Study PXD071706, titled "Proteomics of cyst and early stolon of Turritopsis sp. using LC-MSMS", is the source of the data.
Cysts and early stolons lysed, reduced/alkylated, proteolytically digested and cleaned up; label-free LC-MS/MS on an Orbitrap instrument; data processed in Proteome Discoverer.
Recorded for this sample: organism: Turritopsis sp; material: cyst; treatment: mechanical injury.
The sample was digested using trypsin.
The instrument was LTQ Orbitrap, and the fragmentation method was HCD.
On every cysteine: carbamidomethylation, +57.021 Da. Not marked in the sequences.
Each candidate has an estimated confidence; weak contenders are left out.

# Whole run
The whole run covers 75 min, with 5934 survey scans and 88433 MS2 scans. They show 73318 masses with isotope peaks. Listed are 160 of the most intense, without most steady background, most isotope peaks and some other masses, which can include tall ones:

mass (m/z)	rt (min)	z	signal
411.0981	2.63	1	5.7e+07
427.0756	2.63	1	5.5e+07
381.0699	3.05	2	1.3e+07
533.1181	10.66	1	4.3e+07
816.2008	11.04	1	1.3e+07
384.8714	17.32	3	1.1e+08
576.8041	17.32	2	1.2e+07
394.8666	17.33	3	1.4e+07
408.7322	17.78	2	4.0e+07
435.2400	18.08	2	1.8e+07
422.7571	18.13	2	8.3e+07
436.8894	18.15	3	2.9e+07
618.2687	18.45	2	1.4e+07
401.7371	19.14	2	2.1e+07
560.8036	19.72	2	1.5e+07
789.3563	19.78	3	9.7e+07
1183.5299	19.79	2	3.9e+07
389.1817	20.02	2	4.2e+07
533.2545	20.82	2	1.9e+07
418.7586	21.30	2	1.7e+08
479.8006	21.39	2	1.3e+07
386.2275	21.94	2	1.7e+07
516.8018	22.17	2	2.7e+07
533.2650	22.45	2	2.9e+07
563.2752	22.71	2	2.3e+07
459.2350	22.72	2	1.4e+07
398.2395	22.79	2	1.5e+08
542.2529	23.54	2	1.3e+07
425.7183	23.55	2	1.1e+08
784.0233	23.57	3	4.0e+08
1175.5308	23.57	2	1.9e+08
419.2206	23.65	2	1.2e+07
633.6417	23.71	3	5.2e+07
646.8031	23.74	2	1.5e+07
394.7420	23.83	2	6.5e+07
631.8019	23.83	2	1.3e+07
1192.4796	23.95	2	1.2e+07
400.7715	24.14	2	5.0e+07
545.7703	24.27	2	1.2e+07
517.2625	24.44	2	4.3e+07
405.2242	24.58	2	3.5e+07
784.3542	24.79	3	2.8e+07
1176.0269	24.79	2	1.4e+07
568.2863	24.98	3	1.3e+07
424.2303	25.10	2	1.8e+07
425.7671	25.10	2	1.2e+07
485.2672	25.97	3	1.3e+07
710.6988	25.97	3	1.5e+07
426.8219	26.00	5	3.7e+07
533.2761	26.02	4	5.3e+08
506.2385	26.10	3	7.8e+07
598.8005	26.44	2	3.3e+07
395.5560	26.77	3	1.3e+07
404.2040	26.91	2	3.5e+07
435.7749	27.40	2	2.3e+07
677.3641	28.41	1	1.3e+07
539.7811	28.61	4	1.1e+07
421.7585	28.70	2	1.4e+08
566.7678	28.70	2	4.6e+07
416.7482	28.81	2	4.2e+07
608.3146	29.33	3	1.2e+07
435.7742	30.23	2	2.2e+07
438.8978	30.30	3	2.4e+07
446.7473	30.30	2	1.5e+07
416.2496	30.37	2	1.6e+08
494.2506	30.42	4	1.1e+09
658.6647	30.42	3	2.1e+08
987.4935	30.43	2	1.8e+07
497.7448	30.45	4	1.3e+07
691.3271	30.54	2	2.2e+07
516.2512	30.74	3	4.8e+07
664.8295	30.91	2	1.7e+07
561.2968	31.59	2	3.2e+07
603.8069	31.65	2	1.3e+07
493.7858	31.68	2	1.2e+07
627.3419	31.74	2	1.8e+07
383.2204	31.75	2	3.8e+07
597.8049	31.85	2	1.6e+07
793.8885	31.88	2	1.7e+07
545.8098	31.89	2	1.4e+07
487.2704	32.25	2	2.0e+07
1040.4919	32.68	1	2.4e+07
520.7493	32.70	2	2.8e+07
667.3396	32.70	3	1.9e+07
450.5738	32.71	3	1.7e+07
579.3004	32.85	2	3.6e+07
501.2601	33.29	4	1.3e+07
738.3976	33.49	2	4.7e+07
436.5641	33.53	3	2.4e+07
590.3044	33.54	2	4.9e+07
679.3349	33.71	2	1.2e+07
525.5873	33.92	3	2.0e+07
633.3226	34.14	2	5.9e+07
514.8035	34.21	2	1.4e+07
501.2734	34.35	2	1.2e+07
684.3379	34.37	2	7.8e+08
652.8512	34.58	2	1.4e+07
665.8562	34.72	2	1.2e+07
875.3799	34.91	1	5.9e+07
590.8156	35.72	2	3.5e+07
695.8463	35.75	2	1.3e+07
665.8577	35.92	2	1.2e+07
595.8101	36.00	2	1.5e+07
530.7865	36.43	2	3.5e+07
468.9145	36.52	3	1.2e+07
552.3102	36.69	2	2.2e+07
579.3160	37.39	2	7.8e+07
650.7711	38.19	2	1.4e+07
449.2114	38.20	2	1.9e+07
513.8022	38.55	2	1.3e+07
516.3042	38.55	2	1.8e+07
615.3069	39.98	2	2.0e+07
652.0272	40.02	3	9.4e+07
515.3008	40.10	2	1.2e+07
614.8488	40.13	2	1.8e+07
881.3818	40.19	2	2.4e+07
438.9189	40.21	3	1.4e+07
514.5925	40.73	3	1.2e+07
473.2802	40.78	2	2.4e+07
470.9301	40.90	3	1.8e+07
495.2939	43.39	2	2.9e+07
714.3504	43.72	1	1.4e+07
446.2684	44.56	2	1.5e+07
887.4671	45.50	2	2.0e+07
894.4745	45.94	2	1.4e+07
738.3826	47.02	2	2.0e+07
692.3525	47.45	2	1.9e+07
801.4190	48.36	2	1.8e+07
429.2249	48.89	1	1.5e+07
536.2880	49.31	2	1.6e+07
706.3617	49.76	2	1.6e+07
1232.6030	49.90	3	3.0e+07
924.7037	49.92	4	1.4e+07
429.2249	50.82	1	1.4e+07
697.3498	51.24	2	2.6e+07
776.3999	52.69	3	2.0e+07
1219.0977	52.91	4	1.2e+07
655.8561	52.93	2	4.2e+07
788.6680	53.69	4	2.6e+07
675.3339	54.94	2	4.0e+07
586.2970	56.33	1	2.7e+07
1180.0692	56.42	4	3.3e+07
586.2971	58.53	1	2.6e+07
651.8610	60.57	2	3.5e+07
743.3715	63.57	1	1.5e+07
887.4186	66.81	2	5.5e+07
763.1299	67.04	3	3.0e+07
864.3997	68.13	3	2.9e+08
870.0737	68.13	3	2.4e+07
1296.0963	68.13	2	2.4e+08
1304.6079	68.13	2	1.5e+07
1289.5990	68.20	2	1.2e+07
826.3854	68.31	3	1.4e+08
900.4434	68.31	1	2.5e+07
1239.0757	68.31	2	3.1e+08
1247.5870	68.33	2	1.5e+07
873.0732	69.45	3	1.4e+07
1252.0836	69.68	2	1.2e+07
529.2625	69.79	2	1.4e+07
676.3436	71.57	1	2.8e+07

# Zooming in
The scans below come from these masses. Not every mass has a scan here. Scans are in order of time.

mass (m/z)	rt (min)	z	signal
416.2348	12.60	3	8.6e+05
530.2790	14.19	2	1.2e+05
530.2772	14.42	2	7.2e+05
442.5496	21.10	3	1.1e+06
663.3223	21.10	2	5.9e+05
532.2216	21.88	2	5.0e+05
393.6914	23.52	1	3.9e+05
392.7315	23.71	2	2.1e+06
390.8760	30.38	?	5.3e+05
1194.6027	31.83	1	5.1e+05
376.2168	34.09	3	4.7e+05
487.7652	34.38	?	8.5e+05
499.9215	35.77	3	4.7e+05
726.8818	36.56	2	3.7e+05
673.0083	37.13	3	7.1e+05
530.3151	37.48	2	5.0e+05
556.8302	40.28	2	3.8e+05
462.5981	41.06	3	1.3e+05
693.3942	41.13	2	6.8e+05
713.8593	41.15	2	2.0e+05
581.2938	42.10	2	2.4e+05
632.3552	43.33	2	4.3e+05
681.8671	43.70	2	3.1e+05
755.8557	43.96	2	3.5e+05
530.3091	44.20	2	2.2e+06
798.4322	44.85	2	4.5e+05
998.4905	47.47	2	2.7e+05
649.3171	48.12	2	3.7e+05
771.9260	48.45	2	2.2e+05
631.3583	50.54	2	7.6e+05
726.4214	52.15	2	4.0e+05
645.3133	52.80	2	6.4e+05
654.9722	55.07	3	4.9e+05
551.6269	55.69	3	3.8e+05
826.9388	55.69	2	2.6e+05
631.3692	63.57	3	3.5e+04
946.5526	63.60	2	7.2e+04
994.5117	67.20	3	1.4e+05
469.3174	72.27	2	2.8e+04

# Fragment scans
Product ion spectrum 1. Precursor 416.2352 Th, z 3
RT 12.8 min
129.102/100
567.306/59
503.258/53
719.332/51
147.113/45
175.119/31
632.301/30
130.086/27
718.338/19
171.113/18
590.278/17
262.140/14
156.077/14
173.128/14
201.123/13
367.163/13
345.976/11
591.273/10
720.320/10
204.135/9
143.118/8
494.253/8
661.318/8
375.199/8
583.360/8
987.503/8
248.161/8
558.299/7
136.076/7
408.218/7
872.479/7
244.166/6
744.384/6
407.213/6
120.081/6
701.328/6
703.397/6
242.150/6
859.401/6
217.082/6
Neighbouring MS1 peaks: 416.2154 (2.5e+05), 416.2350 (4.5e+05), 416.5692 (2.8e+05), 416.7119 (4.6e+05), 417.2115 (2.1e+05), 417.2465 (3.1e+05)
Suggested sequence: KDTSASAVAVGLK
Est. probability: 0.55
Other candidates: IGAEYNALPAVK isolated at M+1 - 0.05; none of these - 0.40
Ions assigned, taking the likeliest candidate:
147.11 → y1 +K
244.17 → y5++
590.28 → b6
661.32 → b7 +A
987.50 → b11
494.25 → b11++
129.10 → y1-H2O
130.09 → y1-NH3
407.21 → b9-H2O++

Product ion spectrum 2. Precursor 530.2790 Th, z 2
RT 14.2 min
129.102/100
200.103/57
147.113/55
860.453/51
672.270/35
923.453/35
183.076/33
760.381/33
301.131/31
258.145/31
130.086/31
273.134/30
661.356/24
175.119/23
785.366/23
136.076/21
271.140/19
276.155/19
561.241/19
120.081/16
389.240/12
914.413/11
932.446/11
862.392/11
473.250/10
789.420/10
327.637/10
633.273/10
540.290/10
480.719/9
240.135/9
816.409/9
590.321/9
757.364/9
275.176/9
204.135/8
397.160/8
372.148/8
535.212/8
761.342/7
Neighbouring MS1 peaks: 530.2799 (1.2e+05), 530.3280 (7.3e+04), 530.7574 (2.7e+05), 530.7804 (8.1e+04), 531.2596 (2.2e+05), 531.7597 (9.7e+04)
Suggested sequence: AQAQASNLEK
Est. probability: 0.99
Other candidates: -
Ions assigned:
147.11 → y1 +K
276.16 → y2 +E
389.24 → y3 +L
590.32 → y5 +SN
661.36 → y6 +A
789.42 → y7 +Q
860.45 → y8 +A
200.10 → b2 +AQ
271.14 → b3 +A
129.10 → y1-H2O
130.09 → y1-NH3
258.15 → y2-H2O
183.08 → b2-NH3

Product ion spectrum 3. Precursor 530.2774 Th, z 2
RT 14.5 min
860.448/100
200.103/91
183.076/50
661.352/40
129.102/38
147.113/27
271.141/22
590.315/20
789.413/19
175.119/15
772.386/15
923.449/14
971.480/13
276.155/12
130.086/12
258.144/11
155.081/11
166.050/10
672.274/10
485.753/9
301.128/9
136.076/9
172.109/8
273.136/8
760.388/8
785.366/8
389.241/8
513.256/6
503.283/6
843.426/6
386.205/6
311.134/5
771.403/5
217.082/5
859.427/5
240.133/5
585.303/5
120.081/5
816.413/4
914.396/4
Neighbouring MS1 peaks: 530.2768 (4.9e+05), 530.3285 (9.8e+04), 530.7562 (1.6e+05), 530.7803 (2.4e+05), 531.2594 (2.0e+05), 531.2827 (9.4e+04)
Same precursor as scan 2 and at about the same time. The peaks in common include scan 2's b3, y1, y2, y3, y5, y6, y7 and y8.
Suggested sequence: AQAQASNLEK
Est. probability: 0.99
Other candidates: -
Ions assigned:
147.11 → y1 +K
276.16 → y2 +E
389.24 → y3 +L
503.28 → y4 +N
590.32 → y5 +S
661.35 → y6 +A
789.41 → y7 +Q
860.45 → y8 +A
200.10 → b2 +AQ
271.14 → b3 +A
129.10 → y1-H2O
130.09 → y1-NH3
258.14 → y2-H2O
771.40 → y7-H2O
772.39 → y7-NH3
386.21 → y7-H2O++
843.43 → y8-NH3
971.48 → y9-NH3
485.75 → y9-H2O++
183.08 → b2-NH3
172.11 → a2

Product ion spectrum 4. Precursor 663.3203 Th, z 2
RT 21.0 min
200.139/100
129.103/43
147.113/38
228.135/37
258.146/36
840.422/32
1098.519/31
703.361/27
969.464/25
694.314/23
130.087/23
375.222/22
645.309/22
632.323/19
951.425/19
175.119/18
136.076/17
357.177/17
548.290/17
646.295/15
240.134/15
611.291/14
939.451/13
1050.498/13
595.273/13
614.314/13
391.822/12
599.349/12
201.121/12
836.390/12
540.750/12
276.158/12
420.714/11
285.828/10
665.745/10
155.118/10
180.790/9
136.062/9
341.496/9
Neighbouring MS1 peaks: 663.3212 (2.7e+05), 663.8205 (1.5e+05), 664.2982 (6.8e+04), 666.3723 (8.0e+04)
Suggested sequence: NIEEHAAADVEK
Est. probability: 0.99
Other candidates: -
Ions assigned:
147.11 → y1 +K
276.16 → y2 +E
375.22 → y3 +V
632.32 → y6 +AAD
703.36 → y7 +A
840.42 → y8 +H
420.71 → y8++
969.46 → y9 +E
1098.52 → y10 +E
228.14 → b2 +NI
357.18 → b3 +E
694.31 → b6 +EHA
836.39 → b8 +AA
951.43 → b9 +D
1050.50 → b10 +V
129.10 → y1-H2O
130.09 → y1-NH3
258.15 → y2-H2O
614.31 → y6-H2O
540.75 → y10-H2O++
200.14 → a2

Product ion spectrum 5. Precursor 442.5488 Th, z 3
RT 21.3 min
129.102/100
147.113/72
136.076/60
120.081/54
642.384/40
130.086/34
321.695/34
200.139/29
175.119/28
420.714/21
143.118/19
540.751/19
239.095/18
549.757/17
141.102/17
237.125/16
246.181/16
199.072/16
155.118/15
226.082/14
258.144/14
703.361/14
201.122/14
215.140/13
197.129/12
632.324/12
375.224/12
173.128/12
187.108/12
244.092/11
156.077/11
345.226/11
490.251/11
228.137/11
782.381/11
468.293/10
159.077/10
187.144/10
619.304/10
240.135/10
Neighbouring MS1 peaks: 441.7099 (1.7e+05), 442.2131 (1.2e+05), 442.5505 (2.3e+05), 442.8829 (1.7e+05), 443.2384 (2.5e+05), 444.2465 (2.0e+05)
Same neutral mass as scan 4, in a different charge state and at about the same time. The peaks in common include that scan's b2, y1, y3, y6, y7 and y8++.
Suggested sequence: NIEEHAAADVEK
Est. probability: 0.99
Other candidates: -
Ions assigned:
147.11 → y1 +K
375.22 → y3 +VE
490.25 → y4 +D
632.32 → y6 +AA
703.36 → y7 +A
420.71 → y8++ +H
549.76 → y10++ +EE
228.14 → b2 +NI
129.10 → y1-H2O
130.09 → y1-NH3
258.14 → y2-H2O
540.75 → y10-H2O++
200.14 → a2

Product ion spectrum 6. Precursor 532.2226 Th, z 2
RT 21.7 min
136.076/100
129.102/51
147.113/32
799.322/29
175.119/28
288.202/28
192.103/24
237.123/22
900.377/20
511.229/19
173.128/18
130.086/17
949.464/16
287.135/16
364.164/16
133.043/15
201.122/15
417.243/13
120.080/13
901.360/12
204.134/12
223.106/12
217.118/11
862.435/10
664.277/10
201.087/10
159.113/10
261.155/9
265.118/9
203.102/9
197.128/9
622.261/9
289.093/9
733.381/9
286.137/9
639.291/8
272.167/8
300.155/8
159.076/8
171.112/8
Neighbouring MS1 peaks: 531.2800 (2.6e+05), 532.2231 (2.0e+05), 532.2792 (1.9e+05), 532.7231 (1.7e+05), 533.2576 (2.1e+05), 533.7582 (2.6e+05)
Suggested sequence: YTCQFCGK
Est. probability: 0.99
Other candidates: -
Ions assigned:
147.11 → y1 +K
204.13 → y2 +G
364.16 → y3 +C
511.23 → y4 +F
639.29 → y5 +Q
799.32 → y6 +C
900.38 → y7 +T
265.12 → b2 +YT
129.10 → y1-H2O
130.09 → y1-NH3
622.26 → y5-NH3
237.12 → a2
120.08 → imm(F)
133.04 → imm(C(cam))
136.08 → imm(Y)

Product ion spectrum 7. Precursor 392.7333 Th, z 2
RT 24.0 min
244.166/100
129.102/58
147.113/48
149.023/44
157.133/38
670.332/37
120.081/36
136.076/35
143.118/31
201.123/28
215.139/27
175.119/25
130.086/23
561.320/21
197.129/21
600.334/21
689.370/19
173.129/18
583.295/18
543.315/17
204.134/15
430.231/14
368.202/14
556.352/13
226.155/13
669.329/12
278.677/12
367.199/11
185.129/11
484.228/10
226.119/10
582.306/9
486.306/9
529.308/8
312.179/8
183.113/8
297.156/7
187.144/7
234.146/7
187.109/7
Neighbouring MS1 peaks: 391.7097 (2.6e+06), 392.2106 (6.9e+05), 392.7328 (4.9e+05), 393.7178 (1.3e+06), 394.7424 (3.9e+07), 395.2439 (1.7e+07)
Suggested sequence: none found

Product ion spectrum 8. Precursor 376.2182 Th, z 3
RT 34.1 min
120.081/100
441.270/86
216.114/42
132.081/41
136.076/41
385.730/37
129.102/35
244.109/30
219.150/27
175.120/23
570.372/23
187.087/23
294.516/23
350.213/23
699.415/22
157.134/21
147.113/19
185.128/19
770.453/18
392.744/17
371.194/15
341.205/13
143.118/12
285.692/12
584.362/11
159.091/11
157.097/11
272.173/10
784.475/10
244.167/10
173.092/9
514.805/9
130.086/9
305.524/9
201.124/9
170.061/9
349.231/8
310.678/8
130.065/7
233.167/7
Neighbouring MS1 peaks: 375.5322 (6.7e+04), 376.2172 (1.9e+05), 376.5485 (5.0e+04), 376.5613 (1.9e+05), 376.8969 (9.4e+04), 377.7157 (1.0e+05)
Suggested sequence: GWIAEGLKPR
Est. probability: 0.99
Other candidates: -
Ions assigned:
175.12 → y1 +R
272.17 → y2 +P
570.37 → y5 +GLK
285.69 → y5++
699.42 → y6 +E
350.21 → y6++
770.45 → y7 +A
385.73 → y7++
244.11 → b2 +GW
341.21 → y6-H2O++
216.11 → a2
371.19 → internal-IAEG
159.09 → imm(W)

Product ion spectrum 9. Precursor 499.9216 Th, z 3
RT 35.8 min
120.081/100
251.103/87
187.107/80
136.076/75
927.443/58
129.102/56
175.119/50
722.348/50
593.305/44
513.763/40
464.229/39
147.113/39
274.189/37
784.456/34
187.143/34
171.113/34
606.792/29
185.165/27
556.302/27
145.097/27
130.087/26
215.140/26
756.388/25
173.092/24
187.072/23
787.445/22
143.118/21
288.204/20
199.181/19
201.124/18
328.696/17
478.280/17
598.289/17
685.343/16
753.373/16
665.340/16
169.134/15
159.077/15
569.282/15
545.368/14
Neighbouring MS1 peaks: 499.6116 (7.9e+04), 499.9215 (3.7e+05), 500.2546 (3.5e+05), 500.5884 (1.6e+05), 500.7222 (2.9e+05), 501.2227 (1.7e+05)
Suggested sequence: ATIGEVGNAEHMLR
Est. probability: 0.99
Other candidates: -
Ions assigned:
175.12 → y1 +R
288.20 → y2 +L
556.30 → y4 +HM
685.34 → y5 +E
756.39 → y6 +A
927.44 → y8 +GN
464.23 → y8++
513.76 → y9++ +V
606.79 → y11++ +GE
173.09 → b2 +AT
569.28 → y10-H2O++
598.29 → y11-NH3++
145.10 → a2

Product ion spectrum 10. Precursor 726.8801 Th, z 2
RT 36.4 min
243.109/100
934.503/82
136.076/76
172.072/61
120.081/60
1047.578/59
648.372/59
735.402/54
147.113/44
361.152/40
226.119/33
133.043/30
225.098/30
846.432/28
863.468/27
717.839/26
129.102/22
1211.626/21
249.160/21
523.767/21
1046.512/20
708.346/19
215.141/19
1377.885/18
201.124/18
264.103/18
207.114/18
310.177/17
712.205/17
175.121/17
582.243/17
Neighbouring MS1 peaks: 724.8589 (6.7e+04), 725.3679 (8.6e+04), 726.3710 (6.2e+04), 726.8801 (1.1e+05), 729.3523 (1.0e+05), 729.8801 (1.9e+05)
Suggested sequence: GNAYLAQSPQLYK
Est. probability: 0.99
Other candidates: -
Ions assigned:
147.11 → y1 +K
310.18 → y2 +Y
648.37 → y5 +PQL
735.40 → y6 +S
863.47 → y7 +Q
934.50 → y8 +A
1047.58 → y9 +L
172.07 → b2 +GN
243.11 → b3 +A
129.10 → y1-H2O
846.43 → y7-NH3
225.10 → b3-H2O
226.12 → internal-PQ
136.08 → imm(Y)

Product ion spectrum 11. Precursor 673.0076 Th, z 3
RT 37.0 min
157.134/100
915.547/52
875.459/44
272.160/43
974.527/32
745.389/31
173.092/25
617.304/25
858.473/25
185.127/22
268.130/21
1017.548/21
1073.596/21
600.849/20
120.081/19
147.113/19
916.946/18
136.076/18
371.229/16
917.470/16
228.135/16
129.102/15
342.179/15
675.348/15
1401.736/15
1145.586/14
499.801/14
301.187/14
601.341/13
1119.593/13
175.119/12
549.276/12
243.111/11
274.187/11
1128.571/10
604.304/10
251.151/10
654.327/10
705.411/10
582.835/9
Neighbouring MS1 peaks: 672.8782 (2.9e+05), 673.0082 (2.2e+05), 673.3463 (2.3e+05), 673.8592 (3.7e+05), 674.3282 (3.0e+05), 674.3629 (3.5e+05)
Suggested sequence: AIGSASEGAQQTLQEVYHK
Est. probability: 0.90
Other candidates: -
Ions assigned:
147.11 → y1 +K
675.35 → y5
1017.55 → y8 +TLQ
1145.59 → y9 +Q
1401.74 → y12 +GAQ
916.95 → y17++
185.13 → b2 +AI
129.10 → y1-H2O
1128.57 → y9-NH3
157.13 → a2
136.08 → imm(Y)

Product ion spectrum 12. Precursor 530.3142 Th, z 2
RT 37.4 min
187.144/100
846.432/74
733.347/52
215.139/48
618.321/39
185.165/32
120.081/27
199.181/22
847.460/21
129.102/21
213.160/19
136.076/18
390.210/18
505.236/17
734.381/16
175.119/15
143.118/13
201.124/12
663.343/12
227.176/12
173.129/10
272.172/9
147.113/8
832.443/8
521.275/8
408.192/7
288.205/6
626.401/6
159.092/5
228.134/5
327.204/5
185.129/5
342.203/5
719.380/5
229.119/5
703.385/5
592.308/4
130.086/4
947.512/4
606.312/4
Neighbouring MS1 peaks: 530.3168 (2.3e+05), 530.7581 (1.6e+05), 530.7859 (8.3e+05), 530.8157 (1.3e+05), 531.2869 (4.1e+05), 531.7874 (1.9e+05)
Suggested sequence: VLLAAAICTK
Est. probability: 0.99
Other candidates: -
Ions assigned:
147.11 → y1 +K
408.19 → y3 +CT
521.28 → y4 +I
592.31 → y5 +A
663.34 → y6 +A
734.38 → y7 +A
847.46 → y8 +L
213.16 → b2 +VL
129.10 → y1-H2O
130.09 → y1-NH3
185.17 → a2

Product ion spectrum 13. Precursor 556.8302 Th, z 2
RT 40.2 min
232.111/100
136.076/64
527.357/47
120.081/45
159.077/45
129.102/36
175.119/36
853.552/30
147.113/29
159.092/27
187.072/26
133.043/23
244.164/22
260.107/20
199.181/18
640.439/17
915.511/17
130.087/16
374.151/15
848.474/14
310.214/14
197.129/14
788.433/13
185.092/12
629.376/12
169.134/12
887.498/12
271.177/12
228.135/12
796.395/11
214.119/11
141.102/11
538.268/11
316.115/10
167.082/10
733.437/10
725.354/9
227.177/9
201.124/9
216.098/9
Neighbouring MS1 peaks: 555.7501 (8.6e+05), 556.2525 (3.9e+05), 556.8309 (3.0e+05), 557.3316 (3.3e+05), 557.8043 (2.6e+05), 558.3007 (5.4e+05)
Suggested sequence: CVNVIPVIAK
Est. probability: 0.99
Other candidates: -
Ions assigned:
147.11 → y1 +K
527.36 → y5
640.44 → y6 +I
853.55 → y8 +NV
260.11 → b2 +CV
374.15 → b3 +N
129.10 → y1-H2O
130.09 → y1-NH3
201.12 → y2-NH3
133.04 → a1
232.11 → a2
310.21 → internal-VIP

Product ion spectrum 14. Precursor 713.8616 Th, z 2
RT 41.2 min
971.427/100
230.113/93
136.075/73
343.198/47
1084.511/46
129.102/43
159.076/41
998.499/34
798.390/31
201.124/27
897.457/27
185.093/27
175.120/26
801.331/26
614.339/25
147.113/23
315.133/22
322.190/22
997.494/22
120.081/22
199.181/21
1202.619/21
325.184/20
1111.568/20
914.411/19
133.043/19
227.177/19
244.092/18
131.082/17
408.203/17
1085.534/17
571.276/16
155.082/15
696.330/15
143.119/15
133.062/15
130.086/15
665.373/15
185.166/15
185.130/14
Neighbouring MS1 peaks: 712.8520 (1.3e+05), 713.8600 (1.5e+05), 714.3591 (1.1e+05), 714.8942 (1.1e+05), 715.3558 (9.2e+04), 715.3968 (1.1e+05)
Suggested sequence: SAALLGIDDYSSSK
Est. probability: 0.99
Other candidates: -
Ions assigned:
147.11 → y1 +K
408.20 → y4 +SSS
571.28 → y5 +Y
801.33 → y7 +DD
914.41 → y8 +I
971.43 → y9 +G
1084.51 → y10 +L
159.08 → b2 +SA
230.11 → b3 +A
343.20 → b4 +L
129.10 → y1-H2O
130.09 → y1-NH3
325.18 → b4-H2O
131.08 → a2
185.13 → internal-AL
199.18 → internal-LL-CO
227.18 → internal-LL
136.08 → imm(Y)

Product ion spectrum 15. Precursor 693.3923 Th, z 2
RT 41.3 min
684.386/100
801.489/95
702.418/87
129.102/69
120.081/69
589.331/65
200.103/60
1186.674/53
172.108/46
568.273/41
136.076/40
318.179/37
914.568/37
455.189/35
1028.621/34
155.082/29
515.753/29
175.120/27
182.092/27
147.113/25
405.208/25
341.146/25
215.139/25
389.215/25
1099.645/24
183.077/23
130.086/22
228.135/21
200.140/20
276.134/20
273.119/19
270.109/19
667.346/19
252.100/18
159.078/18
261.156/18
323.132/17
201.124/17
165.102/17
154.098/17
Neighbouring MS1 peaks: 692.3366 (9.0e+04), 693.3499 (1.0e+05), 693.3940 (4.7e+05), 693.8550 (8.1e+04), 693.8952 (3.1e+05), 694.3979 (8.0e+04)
Suggested sequence: QASANIVISLAGNK
Est. probability: 0.99
Other candidates: -
Ions assigned:
147.11 → y1 +K
261.16 → y2 +N
318.18 → y3 +G
389.22 → y4 +A
589.33 → y6 +SL
702.42 → y7 +I
801.49 → y8 +V
914.57 → y9 +I
1028.62 → y10 +N
1099.65 → y11 +A
1186.67 → y12 +S
200.10 → b2 +QA
129.10 → y1-H2O
130.09 → y1-NH3
182.09 → b2-H2O
183.08 → b2-NH3
270.11 → b3-NH3
341.15 → b4-NH3
455.19 → b5-NH3
568.27 → b6-NH3
667.35 → b7-NH3
172.11 → a2
684.39 → precursor-H2O++
159.08 → internal-AS
200.14 → internal-NI-CO
201.12 → internal-IS
228.14 → internal-NI
273.12 → internal-SAN

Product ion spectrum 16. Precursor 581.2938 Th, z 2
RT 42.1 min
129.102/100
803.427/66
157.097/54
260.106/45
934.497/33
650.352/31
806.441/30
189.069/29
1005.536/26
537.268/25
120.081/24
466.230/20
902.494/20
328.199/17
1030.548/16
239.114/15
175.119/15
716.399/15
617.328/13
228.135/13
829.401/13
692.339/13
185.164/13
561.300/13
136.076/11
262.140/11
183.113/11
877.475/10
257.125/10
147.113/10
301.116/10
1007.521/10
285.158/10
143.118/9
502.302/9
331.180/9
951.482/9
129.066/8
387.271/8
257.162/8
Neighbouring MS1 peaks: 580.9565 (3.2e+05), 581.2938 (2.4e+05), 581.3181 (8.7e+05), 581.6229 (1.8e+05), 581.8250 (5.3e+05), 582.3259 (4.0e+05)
Suggested sequence: MGAVSVDDVLR
Est. probability: 0.90
Other candidates: -
Ions assigned:
175.12 → y1 +R
387.27 → y3 +VL
502.30 → y4 +D
617.33 → y5 +D
716.40 → y6 +V
803.43 → y7 +S
902.49 → y8 +V
1030.55 → y10 +GA
189.07 → b2 +MG
260.11 → b3 +A
228.14 → internal-GAV

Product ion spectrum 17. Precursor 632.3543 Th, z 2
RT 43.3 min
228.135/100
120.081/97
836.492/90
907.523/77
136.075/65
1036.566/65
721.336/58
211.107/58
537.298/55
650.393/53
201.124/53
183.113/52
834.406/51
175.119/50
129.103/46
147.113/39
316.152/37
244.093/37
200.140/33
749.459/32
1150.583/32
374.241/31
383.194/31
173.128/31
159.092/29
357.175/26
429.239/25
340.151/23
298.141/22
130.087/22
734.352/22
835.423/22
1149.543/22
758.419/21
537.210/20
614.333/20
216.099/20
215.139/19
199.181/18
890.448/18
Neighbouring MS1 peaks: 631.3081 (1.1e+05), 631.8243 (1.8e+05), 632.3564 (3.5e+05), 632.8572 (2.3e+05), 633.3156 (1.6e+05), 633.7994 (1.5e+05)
Suggested sequence: LNEASVLYNLK
Est. probability: 0.99
Other candidates: -
Ions assigned:
147.11 → y1 +K
374.24 → y3 +NL
537.30 → y4 +Y
650.39 → y5 +L
749.46 → y6 +V
836.49 → y7 +S
907.52 → y8 +A
1036.57 → y9 +E
228.14 → b2 +LN
357.18 → b3 +E
890.45 → b8
129.10 → y1-H2O
130.09 → y1-NH3
211.11 → b2-NH3
340.15 → b3-NH3
200.14 → a2
216.10 → internal-NE-CO
244.09 → internal-NE
136.08 → imm(Y)

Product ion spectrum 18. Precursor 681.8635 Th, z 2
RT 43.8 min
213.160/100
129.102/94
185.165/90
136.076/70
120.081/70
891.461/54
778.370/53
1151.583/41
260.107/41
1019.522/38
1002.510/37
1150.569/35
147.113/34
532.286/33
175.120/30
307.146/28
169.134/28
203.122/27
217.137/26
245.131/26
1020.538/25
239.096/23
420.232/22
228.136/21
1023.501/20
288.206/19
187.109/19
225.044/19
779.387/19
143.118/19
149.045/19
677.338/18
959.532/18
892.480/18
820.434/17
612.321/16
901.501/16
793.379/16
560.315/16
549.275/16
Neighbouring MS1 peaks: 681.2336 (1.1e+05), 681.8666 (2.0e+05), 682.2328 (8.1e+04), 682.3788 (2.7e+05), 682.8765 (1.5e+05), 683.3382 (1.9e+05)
Suggested sequence: VLMQITQELCK
Est. probability: 0.99
Other candidates: -
Ions assigned:
147.11 → y1 +K
307.15 → y2 +C
420.23 → y3 +L
549.28 → y4 +E
677.34 → y5 +Q
778.37 → y6 +T
891.46 → y7 +I
1019.52 → y8 +Q
1150.57 → y9 +M
213.16 → b2 +VL
129.10 → y1-H2O
1002.51 → y8-NH3
185.17 → a2

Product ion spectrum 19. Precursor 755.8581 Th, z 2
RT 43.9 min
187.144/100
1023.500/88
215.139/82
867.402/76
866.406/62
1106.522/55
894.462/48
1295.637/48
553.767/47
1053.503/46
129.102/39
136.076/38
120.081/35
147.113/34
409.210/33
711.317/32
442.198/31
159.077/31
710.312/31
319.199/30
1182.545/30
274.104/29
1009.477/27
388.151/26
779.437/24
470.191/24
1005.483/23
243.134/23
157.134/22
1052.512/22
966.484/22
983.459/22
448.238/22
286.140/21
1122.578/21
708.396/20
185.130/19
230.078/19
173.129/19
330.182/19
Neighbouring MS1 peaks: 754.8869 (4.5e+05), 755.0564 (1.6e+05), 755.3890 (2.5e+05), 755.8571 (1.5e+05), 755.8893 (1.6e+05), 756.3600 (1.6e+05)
Suggested sequence: TGDNVEDAFLETAK isolated at M+1
Est. probability: 0.99
Other candidates: -
Ions assigned:
147.11 → y1 +K
319.20 → y3 +TA
448.24 → y4 +E
708.40 → y6 +FL
779.44 → y7 +A
894.46 → y8 +D
1023.50 → y9 +E
1122.58 → y10 +V
159.08 → b2 +TG
274.10 → b3 +D
388.15 → b4 +N
129.10 → y1-H2O
1005.48 → y9-H2O
470.19 → b5-NH3
120.08 → imm(F)

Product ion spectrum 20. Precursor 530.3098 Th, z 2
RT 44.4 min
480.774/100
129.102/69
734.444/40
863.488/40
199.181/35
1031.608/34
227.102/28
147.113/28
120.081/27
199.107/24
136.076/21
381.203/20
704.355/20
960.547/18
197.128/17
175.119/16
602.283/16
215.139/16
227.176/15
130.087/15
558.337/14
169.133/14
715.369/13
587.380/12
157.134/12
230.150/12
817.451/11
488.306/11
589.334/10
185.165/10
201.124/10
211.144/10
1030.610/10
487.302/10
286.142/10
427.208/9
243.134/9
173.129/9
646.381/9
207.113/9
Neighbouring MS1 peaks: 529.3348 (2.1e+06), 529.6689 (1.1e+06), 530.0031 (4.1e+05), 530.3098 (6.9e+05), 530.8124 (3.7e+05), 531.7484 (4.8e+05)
Suggested sequence: VPEFVEIVK
Est. probability: 0.99
Other candidates: -
Ions assigned:
147.11 → y1 +K
488.31 → y4 +EIV
587.38 → y5 +V
734.44 → y6 +F
863.49 → y7 +E
960.55 → y8 +P
480.77 → y8++
197.13 → b2 +VP
129.10 → y1-H2O
130.09 → y1-NH3
169.13 → a2
602.28 → internal-PEFVE
715.37 → internal-PEFVEI
120.08 → imm(F)

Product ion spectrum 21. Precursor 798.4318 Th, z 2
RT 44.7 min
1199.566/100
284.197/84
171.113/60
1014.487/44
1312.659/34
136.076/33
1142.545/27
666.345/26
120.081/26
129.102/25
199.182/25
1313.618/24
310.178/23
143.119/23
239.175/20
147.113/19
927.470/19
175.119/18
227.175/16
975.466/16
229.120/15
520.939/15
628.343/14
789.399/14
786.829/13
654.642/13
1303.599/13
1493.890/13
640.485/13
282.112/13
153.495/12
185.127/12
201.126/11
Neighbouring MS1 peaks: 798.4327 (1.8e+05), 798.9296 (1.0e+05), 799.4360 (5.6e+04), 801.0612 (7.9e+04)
Suggested sequence: unknown

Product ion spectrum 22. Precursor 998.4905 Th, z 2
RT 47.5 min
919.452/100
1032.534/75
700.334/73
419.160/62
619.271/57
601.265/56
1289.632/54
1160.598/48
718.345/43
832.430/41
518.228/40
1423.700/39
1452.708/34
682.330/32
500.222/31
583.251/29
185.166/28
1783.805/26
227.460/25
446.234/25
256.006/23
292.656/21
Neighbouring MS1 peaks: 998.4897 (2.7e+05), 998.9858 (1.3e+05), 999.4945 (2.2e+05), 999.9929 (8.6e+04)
Suggested sequence: LVSDEYEQLSSEGLEAAR
Est. probability: 0.90
Other candidates: -
Ions assigned:
446.23 → y4
832.43 → y8
919.45 → y9 +S
1032.53 → y10 +L
1160.60 → y11 +Q
1289.63 → y12 +E
1452.71 → y13 +Y
1783.81 → y16 +SDE
718.35 → y13-NH3++
185.17 → a2

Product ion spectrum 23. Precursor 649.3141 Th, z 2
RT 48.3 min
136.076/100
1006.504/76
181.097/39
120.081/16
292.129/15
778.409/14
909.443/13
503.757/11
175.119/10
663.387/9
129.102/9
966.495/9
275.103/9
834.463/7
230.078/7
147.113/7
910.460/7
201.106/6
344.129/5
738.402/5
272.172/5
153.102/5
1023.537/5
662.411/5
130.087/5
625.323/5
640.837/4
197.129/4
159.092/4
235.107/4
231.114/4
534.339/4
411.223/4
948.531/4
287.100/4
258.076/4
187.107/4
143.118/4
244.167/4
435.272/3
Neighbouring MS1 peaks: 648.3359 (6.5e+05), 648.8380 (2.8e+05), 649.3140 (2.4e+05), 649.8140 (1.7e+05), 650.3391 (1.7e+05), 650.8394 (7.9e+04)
Suggested sequence: YQPMDEVLFR
Est. probability: 0.99
Other candidates: -
Ions assigned:
175.12 → y1 +R
435.27 → y3 +LF
534.34 → y4 +V
663.39 → y5 +E
778.41 → y6 +D
909.44 → y7 +M
1006.50 → y8 +P
503.76 → y8++
292.13 → b2 +YQ
275.10 → b2-NH3
344.13 → internal-PMD
120.08 → imm(F)
136.08 → imm(Y)

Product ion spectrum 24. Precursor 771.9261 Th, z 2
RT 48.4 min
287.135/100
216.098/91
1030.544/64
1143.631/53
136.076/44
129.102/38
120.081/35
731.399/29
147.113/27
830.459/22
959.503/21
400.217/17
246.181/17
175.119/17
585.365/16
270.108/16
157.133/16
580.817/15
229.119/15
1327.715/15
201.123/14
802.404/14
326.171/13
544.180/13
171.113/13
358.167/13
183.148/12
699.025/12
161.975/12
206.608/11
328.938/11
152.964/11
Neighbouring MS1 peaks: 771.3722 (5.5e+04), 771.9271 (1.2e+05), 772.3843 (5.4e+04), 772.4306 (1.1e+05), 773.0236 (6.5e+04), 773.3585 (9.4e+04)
Suggested sequence: SQAILAEVGIAEDVK
Est. probability: 0.99
Other candidates: -
Ions assigned:
147.11 → y1 +K
246.18 → y2 +V
731.40 → y7
830.46 → y8 +V
959.50 → y9 +E
1030.54 → y10 +A
1143.63 → y11 +L
216.10 → b2 +SQ
287.14 → b3 +A
400.22 → b4 +I
129.10 → y1-H2O
270.11 → b3-NH3
171.11 → internal-GI
201.12 → internal-EV-CO
229.12 → internal-EV

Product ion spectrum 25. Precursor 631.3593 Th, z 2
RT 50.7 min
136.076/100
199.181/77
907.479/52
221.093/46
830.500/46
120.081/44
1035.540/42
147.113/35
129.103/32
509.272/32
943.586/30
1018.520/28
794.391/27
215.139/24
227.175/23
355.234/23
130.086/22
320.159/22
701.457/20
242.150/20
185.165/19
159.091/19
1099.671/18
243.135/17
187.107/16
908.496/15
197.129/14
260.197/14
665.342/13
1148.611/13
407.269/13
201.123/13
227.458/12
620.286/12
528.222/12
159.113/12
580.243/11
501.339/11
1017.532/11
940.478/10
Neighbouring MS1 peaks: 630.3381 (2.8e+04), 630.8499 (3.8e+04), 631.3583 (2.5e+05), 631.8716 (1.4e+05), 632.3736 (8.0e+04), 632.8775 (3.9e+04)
Suggested sequence: ILQLEEEFIK
Est. probability: 0.99
Other candidates: -
Ions assigned:
147.11 → y1 +K
260.20 → y2 +I
407.27 → y3 +F
665.34 → y5 +EE
794.39 → y6 +E
907.48 → y7 +L
1035.54 → y8 +Q
1148.61 → y9 +L
227.18 → b2 +IL
355.23 → b3 +Q
129.10 → y1-H2O
130.09 → y1-NH3
1017.53 → y8-H2O
1018.52 → y8-NH3
509.27 → y8-H2O++
199.18 → a2
215.14 → internal-LE-CO
242.15 → internal-LQ
243.14 → internal-LE
120.08 → imm(F)

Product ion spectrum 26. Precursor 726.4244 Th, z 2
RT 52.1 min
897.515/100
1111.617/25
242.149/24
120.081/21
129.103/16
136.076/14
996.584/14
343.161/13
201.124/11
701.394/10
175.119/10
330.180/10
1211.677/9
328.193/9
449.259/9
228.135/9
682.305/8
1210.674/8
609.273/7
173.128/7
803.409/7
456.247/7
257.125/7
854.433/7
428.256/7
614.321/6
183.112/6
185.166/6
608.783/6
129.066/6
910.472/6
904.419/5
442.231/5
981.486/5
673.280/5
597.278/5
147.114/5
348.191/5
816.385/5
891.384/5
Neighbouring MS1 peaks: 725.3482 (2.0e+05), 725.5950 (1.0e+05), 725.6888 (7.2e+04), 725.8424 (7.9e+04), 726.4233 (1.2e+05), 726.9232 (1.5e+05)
Suggested sequence: GAIVDVPVGEGLLGR
Est. probability: 0.90
Other candidates: -
Ions assigned:
175.12 → y1 +R
701.39 → y7
897.52 → y9 +PV
449.26 → y9++
996.58 → y10 +V
1111.62 → y11 +D
1210.67 → y12 +V
129.07 → b2 +GA
242.15 → b3 +I
456.25 → b5 +VD
328.19 → y3-NH3
343.16 → internal-VGEG
1211.68 → y12 isotope

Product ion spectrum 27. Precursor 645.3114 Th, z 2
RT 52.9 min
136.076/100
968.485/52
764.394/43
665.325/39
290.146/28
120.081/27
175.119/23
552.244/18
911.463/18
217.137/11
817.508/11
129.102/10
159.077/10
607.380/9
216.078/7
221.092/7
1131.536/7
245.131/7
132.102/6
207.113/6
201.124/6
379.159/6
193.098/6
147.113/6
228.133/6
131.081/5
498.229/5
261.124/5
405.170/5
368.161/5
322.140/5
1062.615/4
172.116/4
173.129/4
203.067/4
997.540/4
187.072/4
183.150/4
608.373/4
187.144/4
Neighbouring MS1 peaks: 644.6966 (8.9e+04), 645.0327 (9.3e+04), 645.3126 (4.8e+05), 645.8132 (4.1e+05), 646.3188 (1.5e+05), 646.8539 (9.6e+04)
Suggested sequence: no reliable match

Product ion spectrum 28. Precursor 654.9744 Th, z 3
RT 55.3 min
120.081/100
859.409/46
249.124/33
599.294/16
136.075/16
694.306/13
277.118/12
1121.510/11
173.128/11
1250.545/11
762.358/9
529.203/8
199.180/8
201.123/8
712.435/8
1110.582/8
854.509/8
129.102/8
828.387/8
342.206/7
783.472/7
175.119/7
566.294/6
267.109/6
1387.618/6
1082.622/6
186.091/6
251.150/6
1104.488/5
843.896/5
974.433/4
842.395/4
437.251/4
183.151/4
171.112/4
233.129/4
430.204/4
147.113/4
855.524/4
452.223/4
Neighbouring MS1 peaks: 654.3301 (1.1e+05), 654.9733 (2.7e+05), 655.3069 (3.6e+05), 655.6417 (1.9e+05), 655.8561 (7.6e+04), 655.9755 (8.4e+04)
Suggested sequence: FESVIHEFDPYFNYR
Est. probability: 0.99
Other candidates: -
Ions assigned:
175.12 → y1 +R
452.22 → y3 +NY
599.29 → y4 +F
762.36 → y5 +Y
859.41 → y6 +P
430.20 → y6++
974.43 → y7 +D
1121.51 → y8 +F
1250.55 → y9 +E
1387.62 → y10 +H
694.31 → y10++
843.90 → y13++ +SVI
277.12 → b2 +FE
842.40 → b7
1104.49 → b9 +FD
249.12 → a2
251.15 → internal-IH
267.11 → internal-HE
437.25 → internal-SVIH
529.20 → internal-HEFD
120.08 → imm(F)
136.08 → imm(Y)

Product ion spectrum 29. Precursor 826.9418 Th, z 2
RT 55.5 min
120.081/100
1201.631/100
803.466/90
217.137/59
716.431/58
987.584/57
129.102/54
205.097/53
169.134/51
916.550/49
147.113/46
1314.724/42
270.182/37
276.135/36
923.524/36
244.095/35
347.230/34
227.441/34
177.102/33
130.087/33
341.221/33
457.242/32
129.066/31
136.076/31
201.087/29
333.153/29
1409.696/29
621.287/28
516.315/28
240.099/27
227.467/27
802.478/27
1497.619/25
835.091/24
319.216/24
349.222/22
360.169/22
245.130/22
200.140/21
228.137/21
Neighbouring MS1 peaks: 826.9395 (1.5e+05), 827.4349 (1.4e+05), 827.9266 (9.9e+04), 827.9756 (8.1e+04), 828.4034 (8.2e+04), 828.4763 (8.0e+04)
Suggested sequence: GFAENFALSGAAAVISK
Est. probability: 0.99
Other candidates: -
Ions assigned:
147.11 → y1 +K
347.23 → y3 +IS
716.43 → y8
803.47 → y9 +S
916.55 → y10 +L
987.58 → y11 +A
205.10 → b2 +GF
276.14 → b3 +A
129.10 → y1-H2O
130.09 → y1-NH3
177.10 → a2
333.15 → internal-NFA
120.08 → imm(F)

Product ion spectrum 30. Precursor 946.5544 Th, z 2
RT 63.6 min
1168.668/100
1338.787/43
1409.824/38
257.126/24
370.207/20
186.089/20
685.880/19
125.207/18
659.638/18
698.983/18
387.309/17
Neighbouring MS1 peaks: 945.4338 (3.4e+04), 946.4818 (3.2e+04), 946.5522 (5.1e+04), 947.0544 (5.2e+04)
Suggested sequence: NAALLAGLPIEIGAVTVNR
Est. probability: 0.90
Other candidates: -
Ions assigned:
1168.67 → y11
1338.79 → y13 +GL
1409.82 → y14 +A
186.09 → b2 +NA
257.13 → b3 +A
370.21 → b4 +L

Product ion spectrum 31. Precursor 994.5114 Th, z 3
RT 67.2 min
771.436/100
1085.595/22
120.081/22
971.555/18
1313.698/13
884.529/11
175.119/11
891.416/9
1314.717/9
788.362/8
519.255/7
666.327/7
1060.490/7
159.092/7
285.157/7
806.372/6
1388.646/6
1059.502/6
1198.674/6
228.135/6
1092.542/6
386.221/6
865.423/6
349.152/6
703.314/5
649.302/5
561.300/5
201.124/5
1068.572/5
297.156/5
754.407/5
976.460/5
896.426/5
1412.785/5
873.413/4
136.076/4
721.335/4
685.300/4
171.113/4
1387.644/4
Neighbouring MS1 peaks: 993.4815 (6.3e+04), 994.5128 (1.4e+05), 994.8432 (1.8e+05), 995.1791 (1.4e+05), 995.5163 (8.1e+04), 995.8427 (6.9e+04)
Suggested sequence: VANYAFAQNLNDTFVDLNSIPLSAVER
Est. probability: 0.99
Other candidates: -
Ions assigned:
175.12 → y1 +R
561.30 → y5
771.44 → y7 +PL
386.22 → y7++
884.53 → y8 +I
971.56 → y9 +S
1085.60 → y10 +N
1198.67 → y11 +L
1313.70 → y12 +D
1412.79 → y13 +V
171.11 → b2 +VA
285.16 → b3 +N
519.26 → b5 +YA
666.33 → b6 +F
865.42 → b8 +AQ
1092.54 → b10 +NL
754.41 → y7-NH3
1068.57 → y10-NH3
649.30 → b6-NH3
201.12 → internal-SI
228.14 → internal-NL
349.15 → internal-ANY
120.08 → imm(F)
136.08 → imm(Y)

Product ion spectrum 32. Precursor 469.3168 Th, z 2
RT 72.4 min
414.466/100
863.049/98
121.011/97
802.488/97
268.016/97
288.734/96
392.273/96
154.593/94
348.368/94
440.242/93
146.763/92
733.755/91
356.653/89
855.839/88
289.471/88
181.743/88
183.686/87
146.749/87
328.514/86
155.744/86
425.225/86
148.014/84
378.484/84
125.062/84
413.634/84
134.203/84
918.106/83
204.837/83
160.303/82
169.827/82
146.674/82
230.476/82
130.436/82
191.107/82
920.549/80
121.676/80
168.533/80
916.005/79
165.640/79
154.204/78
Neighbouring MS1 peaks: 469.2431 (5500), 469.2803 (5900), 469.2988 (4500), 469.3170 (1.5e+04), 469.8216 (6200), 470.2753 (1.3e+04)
Suggested sequence: AKPIPKKR
Est. probability: 0.55
Other candidates: none of these - 0.45
Ions assigned:
392.27 → b4-H2O

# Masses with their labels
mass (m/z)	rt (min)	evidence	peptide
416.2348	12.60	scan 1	KDTSASAVAVGLK (uncertain)
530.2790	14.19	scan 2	AQAQASNLEK
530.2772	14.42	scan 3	AQAQASNLEK
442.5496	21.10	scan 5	NIEEHAAADVEK
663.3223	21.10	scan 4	NIEEHAAADVEK
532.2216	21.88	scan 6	YTCQFCGK
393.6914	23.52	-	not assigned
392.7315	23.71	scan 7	not assigned
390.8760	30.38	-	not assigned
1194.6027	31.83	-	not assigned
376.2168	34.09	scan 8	GWIAEGLKPR
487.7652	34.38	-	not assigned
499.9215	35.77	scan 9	ATIGEVGNAEHMLR
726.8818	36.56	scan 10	GNAYLAQSPQLYK
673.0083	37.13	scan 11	AIGSASEGAQQTLQEVYHK
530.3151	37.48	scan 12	VLLAAAICTK
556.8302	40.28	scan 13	CVNVIPVIAK
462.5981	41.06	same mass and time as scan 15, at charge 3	QASANIVISLAGNK
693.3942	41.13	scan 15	QASANIVISLAGNK
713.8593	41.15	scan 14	SAALLGIDDYSSSK
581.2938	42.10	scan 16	MGAVSVDDVLR
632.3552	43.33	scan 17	LNEASVLYNLK
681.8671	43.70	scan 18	VLMQITQELCK
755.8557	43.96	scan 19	TGDNVEDAFLETAK isolated at M+1
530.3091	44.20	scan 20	VPEFVEIVK
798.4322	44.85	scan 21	not assigned
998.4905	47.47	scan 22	LVSDEYEQLSSEGLEAAR
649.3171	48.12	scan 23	YQPMDEVLFR
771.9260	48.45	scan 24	SQAILAEVGIAEDVK
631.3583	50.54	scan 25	ILQLEEEFIK
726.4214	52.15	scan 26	GAIVDVPVGEGLLGR
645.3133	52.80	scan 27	not assigned
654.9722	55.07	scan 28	FESVIHEFDPYFNYR
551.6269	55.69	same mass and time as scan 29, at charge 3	GFAENFALSGAAAVISK
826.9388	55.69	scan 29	GFAENFALSGAAAVISK
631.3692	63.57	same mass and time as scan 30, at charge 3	NAALLAGLPIEIGAVTVNR
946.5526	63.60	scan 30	NAALLAGLPIEIGAVTVNR
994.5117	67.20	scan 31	VANYAFAQNLNDTFVDLNSIPLSAVER
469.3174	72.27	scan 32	AKPIPKKR (uncertain)